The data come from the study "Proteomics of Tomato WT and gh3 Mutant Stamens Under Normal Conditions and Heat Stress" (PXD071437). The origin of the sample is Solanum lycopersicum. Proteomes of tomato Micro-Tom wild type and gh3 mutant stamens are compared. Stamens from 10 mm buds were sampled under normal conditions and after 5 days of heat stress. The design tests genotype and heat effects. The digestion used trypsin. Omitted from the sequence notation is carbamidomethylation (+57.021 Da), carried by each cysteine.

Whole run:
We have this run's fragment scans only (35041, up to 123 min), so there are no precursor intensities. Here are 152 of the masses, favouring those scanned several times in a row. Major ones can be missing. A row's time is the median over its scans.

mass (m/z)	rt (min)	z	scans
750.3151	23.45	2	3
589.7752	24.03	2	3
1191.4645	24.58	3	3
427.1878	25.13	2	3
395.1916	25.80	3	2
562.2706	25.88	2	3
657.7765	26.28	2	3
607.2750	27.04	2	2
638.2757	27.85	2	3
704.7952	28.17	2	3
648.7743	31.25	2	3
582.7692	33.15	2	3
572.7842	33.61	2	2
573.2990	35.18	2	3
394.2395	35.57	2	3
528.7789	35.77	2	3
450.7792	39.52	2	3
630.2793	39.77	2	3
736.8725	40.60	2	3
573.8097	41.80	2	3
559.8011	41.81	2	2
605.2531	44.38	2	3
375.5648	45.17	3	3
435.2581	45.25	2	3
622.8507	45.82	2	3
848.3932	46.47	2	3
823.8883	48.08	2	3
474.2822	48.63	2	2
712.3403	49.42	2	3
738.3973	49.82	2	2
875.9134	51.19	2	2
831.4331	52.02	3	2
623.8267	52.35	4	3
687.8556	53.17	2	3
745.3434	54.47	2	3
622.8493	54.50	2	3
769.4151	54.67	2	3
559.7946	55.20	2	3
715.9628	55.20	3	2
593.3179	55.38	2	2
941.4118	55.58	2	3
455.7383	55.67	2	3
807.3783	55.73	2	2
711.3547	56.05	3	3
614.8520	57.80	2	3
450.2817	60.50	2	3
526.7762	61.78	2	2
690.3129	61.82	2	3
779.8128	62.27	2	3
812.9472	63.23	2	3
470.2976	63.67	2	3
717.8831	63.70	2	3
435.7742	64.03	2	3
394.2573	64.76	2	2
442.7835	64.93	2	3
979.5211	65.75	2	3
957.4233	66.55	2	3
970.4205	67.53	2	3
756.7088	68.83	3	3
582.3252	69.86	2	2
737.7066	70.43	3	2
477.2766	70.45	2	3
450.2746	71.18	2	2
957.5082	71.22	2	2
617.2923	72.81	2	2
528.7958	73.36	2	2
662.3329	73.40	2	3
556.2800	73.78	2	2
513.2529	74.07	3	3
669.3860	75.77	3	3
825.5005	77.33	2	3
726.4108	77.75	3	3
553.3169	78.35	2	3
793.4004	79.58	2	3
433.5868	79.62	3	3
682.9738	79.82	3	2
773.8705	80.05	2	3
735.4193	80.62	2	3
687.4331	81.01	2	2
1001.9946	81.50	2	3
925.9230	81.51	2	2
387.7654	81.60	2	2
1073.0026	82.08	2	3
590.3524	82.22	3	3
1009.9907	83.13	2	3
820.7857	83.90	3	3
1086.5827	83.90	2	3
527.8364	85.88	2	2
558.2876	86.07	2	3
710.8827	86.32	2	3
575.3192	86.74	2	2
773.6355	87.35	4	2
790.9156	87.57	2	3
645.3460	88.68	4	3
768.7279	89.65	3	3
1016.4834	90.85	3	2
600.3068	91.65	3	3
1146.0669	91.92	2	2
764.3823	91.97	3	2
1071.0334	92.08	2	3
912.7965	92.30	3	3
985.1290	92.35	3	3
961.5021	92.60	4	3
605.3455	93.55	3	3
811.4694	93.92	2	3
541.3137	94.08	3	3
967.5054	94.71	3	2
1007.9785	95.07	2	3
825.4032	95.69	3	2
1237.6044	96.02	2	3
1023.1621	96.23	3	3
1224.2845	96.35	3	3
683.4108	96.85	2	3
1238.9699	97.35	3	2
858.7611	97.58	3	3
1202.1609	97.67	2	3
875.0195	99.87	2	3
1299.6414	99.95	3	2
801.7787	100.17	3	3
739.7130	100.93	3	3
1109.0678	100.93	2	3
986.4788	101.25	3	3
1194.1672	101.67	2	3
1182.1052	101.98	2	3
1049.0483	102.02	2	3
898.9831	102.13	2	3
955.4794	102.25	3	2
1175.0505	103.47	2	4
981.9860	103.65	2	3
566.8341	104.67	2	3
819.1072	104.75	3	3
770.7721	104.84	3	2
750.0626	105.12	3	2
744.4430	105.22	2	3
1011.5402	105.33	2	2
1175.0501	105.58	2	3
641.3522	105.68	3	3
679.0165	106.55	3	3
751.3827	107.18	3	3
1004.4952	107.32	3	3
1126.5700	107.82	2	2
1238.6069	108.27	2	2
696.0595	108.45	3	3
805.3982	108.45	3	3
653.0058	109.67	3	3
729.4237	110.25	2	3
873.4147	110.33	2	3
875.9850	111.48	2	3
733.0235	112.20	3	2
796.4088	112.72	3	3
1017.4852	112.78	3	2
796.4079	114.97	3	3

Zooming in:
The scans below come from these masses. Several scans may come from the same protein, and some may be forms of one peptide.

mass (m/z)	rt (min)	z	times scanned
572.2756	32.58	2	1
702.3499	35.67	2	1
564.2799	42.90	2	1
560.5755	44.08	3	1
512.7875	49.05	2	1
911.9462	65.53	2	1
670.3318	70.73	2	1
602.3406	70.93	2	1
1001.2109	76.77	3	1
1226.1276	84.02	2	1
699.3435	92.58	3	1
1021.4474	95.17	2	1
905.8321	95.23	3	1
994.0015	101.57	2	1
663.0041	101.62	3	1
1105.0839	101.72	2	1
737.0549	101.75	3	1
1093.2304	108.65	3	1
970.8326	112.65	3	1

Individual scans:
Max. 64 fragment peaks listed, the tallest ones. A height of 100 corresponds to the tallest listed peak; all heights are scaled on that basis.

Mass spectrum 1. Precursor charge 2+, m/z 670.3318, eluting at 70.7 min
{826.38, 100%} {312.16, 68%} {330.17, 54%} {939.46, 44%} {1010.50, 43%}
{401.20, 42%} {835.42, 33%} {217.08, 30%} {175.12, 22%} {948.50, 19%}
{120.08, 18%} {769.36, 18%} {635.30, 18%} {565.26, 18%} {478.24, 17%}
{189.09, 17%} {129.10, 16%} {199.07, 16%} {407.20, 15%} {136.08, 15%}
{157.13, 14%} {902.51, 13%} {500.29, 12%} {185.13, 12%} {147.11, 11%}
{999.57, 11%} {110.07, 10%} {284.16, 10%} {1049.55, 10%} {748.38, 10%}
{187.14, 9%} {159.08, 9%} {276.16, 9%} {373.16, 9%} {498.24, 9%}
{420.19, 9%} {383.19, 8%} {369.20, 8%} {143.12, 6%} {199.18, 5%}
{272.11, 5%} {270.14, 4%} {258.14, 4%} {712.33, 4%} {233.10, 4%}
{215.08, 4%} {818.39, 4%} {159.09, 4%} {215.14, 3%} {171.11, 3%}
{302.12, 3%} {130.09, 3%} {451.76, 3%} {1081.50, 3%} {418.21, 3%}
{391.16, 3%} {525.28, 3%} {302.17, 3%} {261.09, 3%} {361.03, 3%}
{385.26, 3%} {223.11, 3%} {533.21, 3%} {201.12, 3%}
Peak assignments:
mz,ion
120.08,Imm-F
129.10,y1-H2O
130.09,y1-NH3
143.12,internal IG-CO
147.11,y1
157.13,internal IA-CO
159.08,internal SA
171.11,internal IG
185.13,internal IA
187.14,internal TI-CO
189.09,a2
199.07,b2-H2O
215.14,internal TI
217.08,b2
258.14,y2-H2O
276.16,y2
302.17,a3
312.16,b3-H2O
330.17,b3
383.19,b4-H2O
401.20,b4
407.20,y3
478.24,y4
565.26,y5
712.33,y6
769.36,y7
826.38,y8
939.46,y9
1010.50,y10
First choice: DTIAIGGFSAMEK
Estimated probability: 99%
Runners-up: nothing close
Source protein: Subtilisin-like protease (LOC101251304, A0A3Q7H8H1)

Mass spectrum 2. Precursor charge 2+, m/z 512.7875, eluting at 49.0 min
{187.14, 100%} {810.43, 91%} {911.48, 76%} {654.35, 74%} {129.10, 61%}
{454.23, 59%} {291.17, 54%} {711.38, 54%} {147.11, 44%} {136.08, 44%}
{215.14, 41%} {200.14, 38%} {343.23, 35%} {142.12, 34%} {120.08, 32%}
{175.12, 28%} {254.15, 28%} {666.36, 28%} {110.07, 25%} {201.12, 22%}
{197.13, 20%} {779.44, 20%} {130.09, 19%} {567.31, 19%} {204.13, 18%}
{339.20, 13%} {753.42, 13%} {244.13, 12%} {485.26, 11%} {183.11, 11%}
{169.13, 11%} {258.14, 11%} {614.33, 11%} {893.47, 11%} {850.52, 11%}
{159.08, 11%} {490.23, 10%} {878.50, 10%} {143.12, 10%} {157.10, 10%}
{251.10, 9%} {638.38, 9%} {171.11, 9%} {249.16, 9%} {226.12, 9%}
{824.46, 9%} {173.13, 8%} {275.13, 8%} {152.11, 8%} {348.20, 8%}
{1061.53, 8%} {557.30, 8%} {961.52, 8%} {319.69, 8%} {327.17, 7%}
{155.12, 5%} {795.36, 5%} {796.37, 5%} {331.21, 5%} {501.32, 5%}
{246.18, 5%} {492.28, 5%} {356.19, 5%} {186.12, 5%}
Peak assignments:
mz,ion
129.10,y1-H2O
130.09,y1-NH3
136.08,Imm-Y
147.11,y1
157.10,internal GV
159.08,internal TG
173.13,internal SL-CO
183.11,internal SL-H2O
186.12,y2-H2O
187.14,a2
197.13,b2-H2O
201.12,internal SL
204.13,y2
215.14,b2
226.12,internal GVS-H2O
244.13,internal GVS
251.10,internal YS
254.15,b3-H2O
258.14,internal TGV
291.17,y3
454.23,y4
567.31,y5
654.35,y6
753.42,y7
810.43,y8
893.47,y9-H2O
911.48,y9
First choice: ITGVSLYSGK
Estimated probability: 99%
Runners-up: nothing close
Source protein: Subtilisin-like protease (LOC101251304, A0A3Q7H8H1)
Apparently also in the isolation window: NLPIHHIPGPEGVR, charge 3, m/z 512.62; its peaks: y1 175.12, y3 331.21, y5 557.30, y6 614.33, y7 711.38, y8 824.46, y9 961.52

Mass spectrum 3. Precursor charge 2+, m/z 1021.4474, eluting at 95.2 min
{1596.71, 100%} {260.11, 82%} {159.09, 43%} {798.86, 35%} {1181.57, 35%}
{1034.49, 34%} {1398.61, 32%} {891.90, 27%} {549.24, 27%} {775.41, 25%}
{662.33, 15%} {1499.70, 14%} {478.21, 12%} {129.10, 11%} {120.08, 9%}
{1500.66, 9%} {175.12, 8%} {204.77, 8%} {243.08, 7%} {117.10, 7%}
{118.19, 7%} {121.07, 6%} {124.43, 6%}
Peak assignments:
mz,ion
120.08,Imm-F
159.09,Imm-W
175.12,y1
260.11,b2
478.21,y4
549.24,y5
662.33,y6
775.41,y7
798.86,y15++
891.90,y16++
1034.49,y10
1181.57,y11
1398.61,y13
1596.71,y15
First choice: VCWPTGCFGSDILAGMDR
Estimated probability: 99%
Runners-up: nothing close
Source protein: Subtilisin-like protease (LOC101251304, A0A3Q7H8H1)

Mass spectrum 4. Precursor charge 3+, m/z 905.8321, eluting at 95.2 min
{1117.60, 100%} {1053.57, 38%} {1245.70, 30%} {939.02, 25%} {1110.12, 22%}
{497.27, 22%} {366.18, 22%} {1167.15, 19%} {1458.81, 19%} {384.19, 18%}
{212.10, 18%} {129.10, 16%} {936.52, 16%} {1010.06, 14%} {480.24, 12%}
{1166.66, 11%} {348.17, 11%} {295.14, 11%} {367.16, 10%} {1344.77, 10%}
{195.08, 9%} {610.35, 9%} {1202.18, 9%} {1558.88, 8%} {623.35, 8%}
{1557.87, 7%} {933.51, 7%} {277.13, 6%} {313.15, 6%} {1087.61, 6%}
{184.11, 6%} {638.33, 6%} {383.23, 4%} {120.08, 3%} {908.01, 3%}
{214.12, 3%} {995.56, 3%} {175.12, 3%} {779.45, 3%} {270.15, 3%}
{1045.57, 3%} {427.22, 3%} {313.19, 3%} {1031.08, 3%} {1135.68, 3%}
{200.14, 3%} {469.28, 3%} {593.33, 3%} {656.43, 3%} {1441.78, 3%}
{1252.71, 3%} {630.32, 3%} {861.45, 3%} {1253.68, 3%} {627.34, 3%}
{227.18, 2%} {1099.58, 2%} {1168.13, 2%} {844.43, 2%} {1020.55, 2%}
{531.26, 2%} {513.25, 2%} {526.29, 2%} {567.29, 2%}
Peak assignments:
mz,ion
120.08,Imm-F
175.12,y1
184.11,a2
195.08,b2-NH3
212.10,b2
214.12,internal VN
227.18,internal LL
270.15,internal PTA
295.14,b3-H2O
313.15,b3
313.19,internal VVN
366.18,b4-H2O
367.16,b4-NH3
383.23,internal PTAL
384.19,b4
469.28,a5
480.24,b5-NH3
497.27,b5
567.29,y5
593.33,b6-NH3
610.35,b6
623.35,y12++
638.33,y6
779.45,y15++
908.01,y18++
933.51,y9
936.52,y19++
1010.06,y20++
1020.55,y10
1031.08,b21-NH3++
1053.57,y21++
1099.58,y11-H2O
1110.12,y22++
1117.60,y11
1166.66,y23++
1167.15,y23++ isotope
1202.18,y24++
1245.70,y12
1252.71,y25++
1344.77,y13
1441.78,y14-NH3
1458.81,y14
1557.87,y15
1558.88,y15 isotope
First choice: NPTALLSFGGTVVNVKPSPVVAAFSSR
Estimated probability: 99%
Runners-up: nothing close
Source protein: Subtilisin-like protease (LOC101251304, A0A3Q7H8H1)

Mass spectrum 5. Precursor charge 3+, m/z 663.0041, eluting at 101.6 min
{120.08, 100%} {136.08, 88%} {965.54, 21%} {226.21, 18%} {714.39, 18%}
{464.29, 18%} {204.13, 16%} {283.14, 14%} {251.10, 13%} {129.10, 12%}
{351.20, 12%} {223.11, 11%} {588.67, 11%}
Peak assignments:
mz,ion
120.08,Imm-F
129.10,y1-H2O
136.08,Imm-Y
204.13,y2
283.14,internal PGQ
351.20,y3
464.29,y4
965.54,y9
First choice: FSDPGQINYPSFAVLFGK
Estimated probability: 60%
Runners-up: nothing close
Source protein: Subtilisin-like protease (LOC101251304, A0A3Q7H8H1), if the peptide is right

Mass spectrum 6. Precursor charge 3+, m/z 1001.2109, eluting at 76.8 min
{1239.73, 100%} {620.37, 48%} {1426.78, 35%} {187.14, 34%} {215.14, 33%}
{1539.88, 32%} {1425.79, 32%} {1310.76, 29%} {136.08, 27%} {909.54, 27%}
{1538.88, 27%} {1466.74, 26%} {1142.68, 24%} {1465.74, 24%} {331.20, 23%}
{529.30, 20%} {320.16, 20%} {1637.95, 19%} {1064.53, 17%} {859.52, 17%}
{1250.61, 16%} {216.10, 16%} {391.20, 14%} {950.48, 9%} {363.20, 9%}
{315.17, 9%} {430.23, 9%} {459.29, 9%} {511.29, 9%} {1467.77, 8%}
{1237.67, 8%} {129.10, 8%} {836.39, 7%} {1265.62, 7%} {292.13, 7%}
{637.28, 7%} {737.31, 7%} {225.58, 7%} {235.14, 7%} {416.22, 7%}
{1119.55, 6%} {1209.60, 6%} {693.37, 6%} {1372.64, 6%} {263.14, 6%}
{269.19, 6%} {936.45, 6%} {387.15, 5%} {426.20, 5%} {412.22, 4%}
Peak assignments:
mz,ion
129.10,y1-H2O
136.08,Imm-Y
187.14,a2
215.14,b2
216.10,internal TN
315.17,internal TNV
331.20,y3
412.22,b4-H2O
430.23,b4
459.29,y4
511.29,b5-H2O
529.30,b5
620.37,y12++
859.52,y8
1142.68,y11
1239.73,y12
1310.76,y13
1425.79,y14
1538.88,y15
1539.88,y15 isotope
1637.95,y16
First choice: TLTNVGAAGSTYEVVIDAPPSVTVTVKPSK
Estimated probability: 90%
Runners-up: nothing close
Source protein: Subtilisin-like protease (LOC101251304, A0A3Q7H8H1)

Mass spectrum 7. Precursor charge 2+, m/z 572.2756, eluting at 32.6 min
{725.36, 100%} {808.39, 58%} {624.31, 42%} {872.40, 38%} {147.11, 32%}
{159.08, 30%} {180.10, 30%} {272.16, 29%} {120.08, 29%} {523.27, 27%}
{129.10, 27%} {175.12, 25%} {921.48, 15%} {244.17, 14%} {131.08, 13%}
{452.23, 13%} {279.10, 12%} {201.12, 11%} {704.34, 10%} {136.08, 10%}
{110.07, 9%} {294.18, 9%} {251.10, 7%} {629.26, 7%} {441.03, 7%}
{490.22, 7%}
Peak assignments:
mz,ion
131.08,a2
136.08,Imm-Y
159.08,b2
175.12,y1
244.17,a3
272.16,b3
523.27,y4
624.31,y5
725.36,y6
808.39,y7-CH4SO
872.40,y7
921.48,y8-CH4SO
First choice: SALM[Oxidation]TTAYNR
Estimated probability: 99%
Runners-up: nothing close
Source protein: Subtilisin-like protease (LOC101251304, A0A3Q7H8H1)

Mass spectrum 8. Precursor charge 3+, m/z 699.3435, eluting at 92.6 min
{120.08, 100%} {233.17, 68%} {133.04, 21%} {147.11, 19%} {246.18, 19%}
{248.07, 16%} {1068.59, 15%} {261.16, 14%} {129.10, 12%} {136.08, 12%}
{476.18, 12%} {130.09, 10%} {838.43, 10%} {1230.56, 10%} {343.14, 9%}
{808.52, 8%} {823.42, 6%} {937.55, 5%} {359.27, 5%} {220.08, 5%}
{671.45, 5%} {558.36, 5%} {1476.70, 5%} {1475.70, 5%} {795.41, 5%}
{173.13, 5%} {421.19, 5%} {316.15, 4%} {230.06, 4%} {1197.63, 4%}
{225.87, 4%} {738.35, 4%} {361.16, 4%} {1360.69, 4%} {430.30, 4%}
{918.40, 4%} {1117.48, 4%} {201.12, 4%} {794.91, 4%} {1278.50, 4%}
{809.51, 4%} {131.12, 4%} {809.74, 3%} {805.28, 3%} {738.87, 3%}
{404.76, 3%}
Peak assignments:
mz,ion
120.08,Imm-F
129.10,y1-H2O
130.09,y1-NH3
133.04,Imm-C(cam)
136.08,Imm-Y
147.11,y1
173.13,internal SL-CO
201.12,internal SL
220.08,internal CS-CO
230.06,internal CS-H2O
233.17,a2
246.18,y2
248.07,internal CS
261.16,b2
316.15,internal SLD
343.14,internal LCS-H2O
359.27,y3
361.16,internal LCS
404.76,y7++
421.19,b3
430.30,y4
476.18,internal CSLD
558.36,y5
671.45,y6
738.35,y12++
794.91,y13++
795.41,y13++ isotope
808.52,y7
838.43,y14++
937.55,y8
1068.59,y9
1197.63,y10
1360.69,y11
1475.70,y12
1476.70,y12 isotope
First choice: FLCSLDYEMEHIQAIVK
Estimated probability: 99%
Runners-up: nothing close
Source protein: Subtilisin-like protease (LOC101251304, A0A3Q7H8H1)

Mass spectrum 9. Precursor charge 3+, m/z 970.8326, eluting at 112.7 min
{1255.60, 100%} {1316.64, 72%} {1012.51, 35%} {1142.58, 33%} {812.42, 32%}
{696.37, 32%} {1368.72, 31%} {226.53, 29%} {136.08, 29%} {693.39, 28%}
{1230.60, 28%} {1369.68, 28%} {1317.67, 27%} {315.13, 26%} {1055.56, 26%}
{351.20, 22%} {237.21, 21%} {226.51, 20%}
Peak assignments:
mz,ion
136.08,Imm-Y
315.13,internal AGAD
351.20,y3
693.39,y6
812.42,b7
1012.51,b9
1055.56,y9
1142.58,y10
1255.60,b12
1316.64,y12
First choice: AVHLDYLEAGADIILSSSYQATIQGFK
Estimated probability: 90%
Runners-up: nothing close
Source protein: Hcy-binding domain-containing protein (LOC101262954, A0A3Q7I5I0)

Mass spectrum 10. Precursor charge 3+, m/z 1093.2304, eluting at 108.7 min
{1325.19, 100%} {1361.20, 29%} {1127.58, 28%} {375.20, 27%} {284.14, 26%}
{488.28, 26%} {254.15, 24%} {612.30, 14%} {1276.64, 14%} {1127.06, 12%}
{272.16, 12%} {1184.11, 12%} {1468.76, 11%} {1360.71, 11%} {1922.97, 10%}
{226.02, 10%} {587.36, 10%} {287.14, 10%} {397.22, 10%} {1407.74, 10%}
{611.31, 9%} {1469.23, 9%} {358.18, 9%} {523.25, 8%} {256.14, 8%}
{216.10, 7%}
Peak assignments:
mz,ion
216.10,internal NT
254.15,b3-H2O
256.14,internal PW-CO
272.16,b3
284.14,internal PW
287.14,internal ANT
358.18,y4-NH3
375.20,y4
397.22,internal PWI
488.28,y5
587.36,y6
611.31,b7-H2O
612.30,b7-NH3
1127.06,y22++
1276.64,y24++
1325.19,y25++
1360.71,y26++
1361.20,y26++ isotope
1407.74,y13
First choice: ASLANTAPWIMTVGAGTIDRDFPAYAVLGNGK
Estimated probability: 90%
Runners-up: nothing close
Source protein: Subtilisin-like protease (LOC101251304, A0A3Q7H8H1)

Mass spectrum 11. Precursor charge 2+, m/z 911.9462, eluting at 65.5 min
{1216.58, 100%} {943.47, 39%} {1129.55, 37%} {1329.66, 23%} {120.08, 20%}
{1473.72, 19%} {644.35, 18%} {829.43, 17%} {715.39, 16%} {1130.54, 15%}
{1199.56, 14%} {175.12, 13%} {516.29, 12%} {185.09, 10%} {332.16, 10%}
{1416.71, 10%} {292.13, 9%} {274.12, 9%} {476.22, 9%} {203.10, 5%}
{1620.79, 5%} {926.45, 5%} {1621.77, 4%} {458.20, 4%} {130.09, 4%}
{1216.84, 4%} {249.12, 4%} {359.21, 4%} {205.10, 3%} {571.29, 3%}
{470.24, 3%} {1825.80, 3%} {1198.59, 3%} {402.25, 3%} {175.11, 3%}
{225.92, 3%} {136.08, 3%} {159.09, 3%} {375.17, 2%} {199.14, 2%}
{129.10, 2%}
Peak assignments:
mz,ion
120.08,Imm-F
159.09,Imm-W
175.11,a2
175.12,y1
185.09,b2-H2O
203.10,b2
205.10,internal FG
249.12,internal TF
274.12,internal SW
292.13,internal FGS
332.16,b3-H2O
402.25,y3
470.24,internal QNQV
476.22,b5-H2O
516.29,y4
644.35,y5
715.39,y6
829.43,y7
926.45,y8-NH3
943.47,y8
1129.55,y9
1198.59,y10-H2O
1199.56,y10-NH3
1216.58,y10
1329.66,y11
1416.71,y12
1473.72,y13
1620.79,y14
First choice: TTFGSISWNNAQNQVR
Estimated probability: 99%
Runners-up: nothing close
Source protein: Subtilisin-like protease (LOC101251304, A0A3Q7H8H1)

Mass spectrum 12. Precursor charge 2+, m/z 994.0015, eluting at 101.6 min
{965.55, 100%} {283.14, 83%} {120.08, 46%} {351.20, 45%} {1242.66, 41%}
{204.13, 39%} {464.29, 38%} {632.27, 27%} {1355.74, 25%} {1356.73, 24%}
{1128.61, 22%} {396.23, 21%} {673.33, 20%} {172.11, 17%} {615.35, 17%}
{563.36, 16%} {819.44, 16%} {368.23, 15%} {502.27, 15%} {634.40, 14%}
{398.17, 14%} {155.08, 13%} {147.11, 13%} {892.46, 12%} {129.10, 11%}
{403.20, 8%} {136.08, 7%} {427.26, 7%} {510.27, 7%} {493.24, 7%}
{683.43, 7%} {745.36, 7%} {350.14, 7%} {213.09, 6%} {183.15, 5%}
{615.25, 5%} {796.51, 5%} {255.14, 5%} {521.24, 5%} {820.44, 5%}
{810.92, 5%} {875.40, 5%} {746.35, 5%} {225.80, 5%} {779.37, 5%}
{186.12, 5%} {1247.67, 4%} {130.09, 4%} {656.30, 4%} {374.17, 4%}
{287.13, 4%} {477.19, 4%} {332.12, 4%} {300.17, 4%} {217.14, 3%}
Peak assignments:
mz,ion
120.08,Imm-F
129.10,y1-H2O
130.09,y1-NH3
136.08,Imm-Y
147.11,y1
155.08,internal PG
186.12,y2-H2O
204.13,y2
213.09,internal DP
283.14,internal PGQ
332.12,b3-H2O
350.14,b3
351.20,y3
396.23,internal PGQI
398.17,internal DPGQ
403.20,internal PSFA
464.29,y4
502.27,internal PSFAV
510.27,internal PGQIN
563.36,y5
615.25,b6-NH3
615.35,internal PSFAVL
632.27,b6
634.40,y6
673.33,internal PGQINY
745.36,b7
810.92,y15-NH3++
819.44,y15++
965.55,y9
1128.61,y10
1242.66,y11
1355.74,y12
First choice: FSDPGQINYPSFAVLFGK
Estimated probability: 99%
Runners-up: nothing close
Source protein: Subtilisin-like protease (LOC101251304, A0A3Q7H8H1)

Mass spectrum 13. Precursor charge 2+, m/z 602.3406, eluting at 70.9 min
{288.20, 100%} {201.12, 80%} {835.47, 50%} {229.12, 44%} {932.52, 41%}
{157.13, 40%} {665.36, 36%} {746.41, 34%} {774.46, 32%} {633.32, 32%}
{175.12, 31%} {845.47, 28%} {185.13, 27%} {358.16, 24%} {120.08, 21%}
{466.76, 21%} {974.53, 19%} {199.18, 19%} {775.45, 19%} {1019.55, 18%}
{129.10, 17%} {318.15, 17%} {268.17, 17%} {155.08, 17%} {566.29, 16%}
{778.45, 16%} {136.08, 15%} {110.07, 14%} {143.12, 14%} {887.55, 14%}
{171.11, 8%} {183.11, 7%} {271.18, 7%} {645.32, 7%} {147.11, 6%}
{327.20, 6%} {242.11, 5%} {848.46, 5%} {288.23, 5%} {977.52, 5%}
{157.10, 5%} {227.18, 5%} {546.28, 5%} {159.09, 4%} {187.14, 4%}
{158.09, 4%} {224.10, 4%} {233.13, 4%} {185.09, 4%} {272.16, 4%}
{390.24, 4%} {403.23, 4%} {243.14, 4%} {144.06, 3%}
Peak assignments:
mz,ion
136.08,Imm-Y
143.12,internal GL-CO
155.08,internal PG
157.10,internal SP-CO
157.13,a2
158.09,y1-NH3
171.11,internal GL
175.12,y1
183.11,internal LS-H2O
185.09,internal SP
185.13,b2
201.12,internal LS
224.10,internal SPG-H2O
229.12,internal DI
242.11,internal SPG
268.17,internal PGL
271.18,y2-NH3
272.16,b3
288.20,y2
403.23,y3
466.76,y8++
566.29,y4
645.32,internal PGLVYD
665.36,y5
778.45,y6
835.47,y7
932.52,y8
1019.55,y9
First choice: ALSPGLVYDIR
Estimated probability: 99%
Runners-up: nothing close
Source protein: Subtilisin-like protease (LOC101251304, A0A3Q7H8H1)

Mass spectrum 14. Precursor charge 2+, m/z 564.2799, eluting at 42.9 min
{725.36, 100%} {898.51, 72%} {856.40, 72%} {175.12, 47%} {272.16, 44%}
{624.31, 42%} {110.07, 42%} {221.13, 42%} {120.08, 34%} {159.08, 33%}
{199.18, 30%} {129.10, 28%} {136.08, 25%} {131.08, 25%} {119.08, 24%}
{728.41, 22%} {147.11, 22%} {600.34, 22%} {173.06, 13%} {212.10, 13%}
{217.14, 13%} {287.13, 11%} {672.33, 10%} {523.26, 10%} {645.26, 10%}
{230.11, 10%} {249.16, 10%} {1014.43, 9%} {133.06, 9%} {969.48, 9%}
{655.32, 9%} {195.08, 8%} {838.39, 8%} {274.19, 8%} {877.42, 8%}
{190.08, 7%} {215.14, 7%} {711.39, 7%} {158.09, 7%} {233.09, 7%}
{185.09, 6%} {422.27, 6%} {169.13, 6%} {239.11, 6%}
Relative to scan 7, the neutral mass is about 15.99 Da lighter. Recurring here: that scan's b2, b3, y1, y4, y5 and y6. Shifted by that mass: that scan's y7 to 856.40.
Peak assignments:
mz,ion
131.08,a2
136.08,Imm-Y
158.09,y1-NH3
159.08,b2
175.12,y1
233.09,internal MT
272.16,b3
523.26,y4
624.31,y5
725.36,y6
838.39,y7-H2O
856.40,y7
969.48,y8
First choice: SALMTTAYNR
Estimated probability: 99%
Runners-up: nothing close
Source protein: Subtilisin-like protease (LOC101251304, A0A3Q7H8H1)

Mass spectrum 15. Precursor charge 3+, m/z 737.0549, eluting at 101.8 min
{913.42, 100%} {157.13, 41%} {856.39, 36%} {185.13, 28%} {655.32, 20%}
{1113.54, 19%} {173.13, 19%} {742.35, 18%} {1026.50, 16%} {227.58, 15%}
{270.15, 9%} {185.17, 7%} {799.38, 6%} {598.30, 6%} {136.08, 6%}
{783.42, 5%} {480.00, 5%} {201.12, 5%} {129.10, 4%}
Peak assignments:
mz,ion
136.08,Imm-Y
157.13,a2
173.13,internal LS-CO
185.13,b2
201.12,internal LS
598.30,y4
655.32,y5
742.35,y6
783.42,b8
799.38,y7
856.39,y8
913.42,y9
1026.50,y10
1113.54,y11
First choice: AILDGVDVLSLSLGGGSGPYYR
Estimated probability: 90%
Runners-up: nothing close
Source protein: Subtilisin-like protease (LOC101251304, A0A3Q7H8H1)

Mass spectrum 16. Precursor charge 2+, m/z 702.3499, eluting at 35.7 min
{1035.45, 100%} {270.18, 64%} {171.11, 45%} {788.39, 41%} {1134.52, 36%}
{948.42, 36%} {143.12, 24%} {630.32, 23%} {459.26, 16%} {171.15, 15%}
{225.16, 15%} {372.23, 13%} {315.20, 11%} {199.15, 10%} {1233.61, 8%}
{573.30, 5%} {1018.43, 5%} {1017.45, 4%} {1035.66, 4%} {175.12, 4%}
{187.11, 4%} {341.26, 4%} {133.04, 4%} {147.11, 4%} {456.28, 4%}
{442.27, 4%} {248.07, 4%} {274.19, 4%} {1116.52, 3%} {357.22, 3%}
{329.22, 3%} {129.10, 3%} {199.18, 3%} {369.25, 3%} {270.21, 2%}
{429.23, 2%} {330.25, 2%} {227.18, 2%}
Peak assignments:
mz,ion
129.10,y1-H2O
133.04,Imm-C(cam)
143.12,a2
147.11,y1
171.11,b2
171.15,internal VV-CO
187.11,internal VS
199.15,internal VV
248.07,internal SC
270.18,b3
315.20,y3
341.26,a4
369.25,b4
372.23,y4
456.28,b5
459.26,y5
573.30,y6
630.32,y7
788.39,y9
948.42,y10
1017.45,y11-H2O
1018.43,y11-NH3
1035.45,y11
1116.52,y12-H2O
1134.52,y12
First choice: GIVVSCSAGNSGPAK
Estimated probability: 99%
Runners-up: nothing close
Source protein: Subtilisin-like protease (LOC101251304, A0A3Q7H8H1)

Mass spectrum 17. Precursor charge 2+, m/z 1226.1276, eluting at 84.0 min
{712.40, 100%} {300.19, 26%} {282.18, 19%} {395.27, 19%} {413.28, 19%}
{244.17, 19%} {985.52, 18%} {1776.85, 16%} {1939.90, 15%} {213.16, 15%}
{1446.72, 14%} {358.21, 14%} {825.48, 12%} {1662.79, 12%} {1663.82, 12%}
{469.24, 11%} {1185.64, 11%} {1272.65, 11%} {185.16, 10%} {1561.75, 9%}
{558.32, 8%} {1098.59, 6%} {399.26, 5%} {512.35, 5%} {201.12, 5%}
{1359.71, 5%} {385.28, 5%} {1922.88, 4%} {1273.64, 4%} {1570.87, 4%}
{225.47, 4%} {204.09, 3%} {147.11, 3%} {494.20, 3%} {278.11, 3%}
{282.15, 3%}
Peak assignments:
mz,ion
147.11,y1
185.16,a2
201.12,internal SL
213.16,b2
244.17,y2
278.11,internal YN
282.18,b3-H2O
300.19,b3
358.21,y3
385.28,a4
395.27,b4-H2O
399.26,internal VSLV
413.28,b4
469.24,internal PGSLN
512.35,b5
558.32,y5
712.40,y7
825.48,y8
985.52,y9
1098.59,y10
1185.64,y11
1272.65,y12
1446.72,y14
1561.75,y15
1662.79,y16
1776.85,y17
1922.88,y18-NH3
1939.90,y18
First choice: LVSLVYNTDSSSSLCLPGSLNPK
Estimated probability: 99%
Runners-up: nothing close
Source protein: Subtilisin-like protease (LOC101251304, A0A3Q7H8H1)

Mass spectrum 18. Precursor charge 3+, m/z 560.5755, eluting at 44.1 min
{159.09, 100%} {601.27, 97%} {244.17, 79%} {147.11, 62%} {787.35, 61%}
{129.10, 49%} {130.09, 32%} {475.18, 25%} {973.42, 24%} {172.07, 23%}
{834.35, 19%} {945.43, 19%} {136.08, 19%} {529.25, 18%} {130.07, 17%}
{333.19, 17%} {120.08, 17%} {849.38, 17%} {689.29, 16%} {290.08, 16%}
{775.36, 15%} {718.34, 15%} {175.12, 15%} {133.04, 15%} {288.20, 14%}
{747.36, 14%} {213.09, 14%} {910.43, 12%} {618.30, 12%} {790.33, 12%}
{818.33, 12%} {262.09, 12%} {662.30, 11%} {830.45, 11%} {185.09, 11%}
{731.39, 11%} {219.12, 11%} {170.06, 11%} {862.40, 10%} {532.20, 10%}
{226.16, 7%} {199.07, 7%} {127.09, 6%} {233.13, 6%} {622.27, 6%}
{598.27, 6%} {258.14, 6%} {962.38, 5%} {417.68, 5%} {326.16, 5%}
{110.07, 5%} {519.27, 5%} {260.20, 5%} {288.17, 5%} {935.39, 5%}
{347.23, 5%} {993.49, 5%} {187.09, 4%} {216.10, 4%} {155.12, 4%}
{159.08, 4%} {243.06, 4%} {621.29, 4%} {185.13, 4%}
Peak assignments:
mz,ion
120.08,Imm-F
129.10,y1-H2O
130.09,y1-NH3
133.04,Imm-C(cam)
147.11,y1
159.09,Imm-W
226.16,y2-H2O
244.17,y2
326.16,b2-NH3
475.18,internal PDFD
529.25,b4
621.29,y5
689.29,b5
718.34,y6
775.36,y7
790.33,a6
818.33,b6
862.40,y8
962.38,b8
973.42,y9-H2O
First choice: WRGECESGPDFDPK
Estimated probability: 99%
Runners-up: nothing close
Source protein: Subtilisin-like protease (LOC101251304, A0A3Q7H8H1)

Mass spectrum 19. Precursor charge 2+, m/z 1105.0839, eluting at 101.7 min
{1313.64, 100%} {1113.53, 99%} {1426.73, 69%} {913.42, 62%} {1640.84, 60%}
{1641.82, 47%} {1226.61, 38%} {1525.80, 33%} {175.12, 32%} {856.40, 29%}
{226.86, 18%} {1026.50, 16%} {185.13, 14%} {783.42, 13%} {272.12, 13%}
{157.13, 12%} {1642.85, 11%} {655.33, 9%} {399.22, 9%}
The same neutral mass as scan 15, at another charge and at about the same time. The peaks in common include that scan's b2, b8, y5, y8, y9, y10 and y11.
Peak assignments:
mz,ion
157.13,a2
175.12,y1
185.13,b2
272.12,internal DGV
399.22,internal ILDG
655.33,y5
783.42,b8
856.40,y8
913.42,y9
1026.50,y10
1113.53,y11
1226.61,y12
1313.64,y13
1426.73,y14
1525.80,y15
1640.84,y16
First choice: AILDGVDVLSLSLGGGSGPYYR
Estimated probability: 99%
Runners-up: nothing close
Source protein: Subtilisin-like protease (LOC101251304, A0A3Q7H8H1)

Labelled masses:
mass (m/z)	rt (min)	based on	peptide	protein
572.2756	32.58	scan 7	SALM[Oxidation]TTAYNR	Subtilisin-like protease (A0A3Q7H8H1)
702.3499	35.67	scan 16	GIVVSCSAGNSGPAK	Subtilisin-like protease (A0A3Q7H8H1)
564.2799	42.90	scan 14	SALMTTAYNR	Subtilisin-like protease (A0A3Q7H8H1)
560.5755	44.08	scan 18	WRGECESGPDFDPK	Subtilisin-like protease (A0A3Q7H8H1)
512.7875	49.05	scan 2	ITGVSLYSGK	Subtilisin-like protease (A0A3Q7H8H1)
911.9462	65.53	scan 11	TTFGSISWNNAQNQVR	Subtilisin-like protease (A0A3Q7H8H1)
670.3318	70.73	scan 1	DTIAIGGFSAMEK	Subtilisin-like protease (A0A3Q7H8H1)
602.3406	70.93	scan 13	ALSPGLVYDIR	Subtilisin-like protease (A0A3Q7H8H1)
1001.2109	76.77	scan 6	TLTNVGAAGSTYEVVIDAPPSVTVTVKPSK	Subtilisin-like protease (A0A3Q7H8H1)
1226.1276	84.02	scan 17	LVSLVYNTDSSSSLCLPGSLNPK	Subtilisin-like protease (A0A3Q7H8H1)
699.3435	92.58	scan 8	FLCSLDYEMEHIQAIVK	Subtilisin-like protease (A0A3Q7H8H1)
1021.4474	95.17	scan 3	VCWPTGCFGSDILAGMDR	Subtilisin-like protease (A0A3Q7H8H1)
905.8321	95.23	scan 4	NPTALLSFGGTVVNVKPSPVVAAFSSR	Subtilisin-like protease (A0A3Q7H8H1)
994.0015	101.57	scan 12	FSDPGQINYPSFAVLFGK	Subtilisin-like protease (A0A3Q7H8H1)
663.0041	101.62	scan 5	FSDPGQINYPSFAVLFGK (uncertain)	Subtilisin-like protease (A0A3Q7H8H1), if the peptide is right
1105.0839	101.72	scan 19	AILDGVDVLSLSLGGGSGPYYR	Subtilisin-like protease (A0A3Q7H8H1)
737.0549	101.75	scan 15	AILDGVDVLSLSLGGGSGPYYR	Subtilisin-like protease (A0A3Q7H8H1)
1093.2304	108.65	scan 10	ASLANTAPWIMTVGAGTIDRDFPAYAVLGNGK	Subtilisin-like protease (A0A3Q7H8H1)
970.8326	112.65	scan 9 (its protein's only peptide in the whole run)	AVHLDYLEAGADIILSSSYQATIQGFK	Hcy-binding domain-containing protein (A0A3Q7I5I0) (rests on one peptide)

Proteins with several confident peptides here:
- Scans 1, 2, 3, 4, 6, 7, 8, 10, 11, 12, 13, 14, 15, 16, 17, 18 and 19: 15 peptides of Subtilisin-like protease (LOC101251304, A0A3Q7H8H1). These scans cover residues 182-195, 276-375, 377-386, 392-414, 486-512, 589-598, 629-639, 646-662, 672-689, 698-727 and 755-770 of its 782 residues. Scan 5 may belong here too.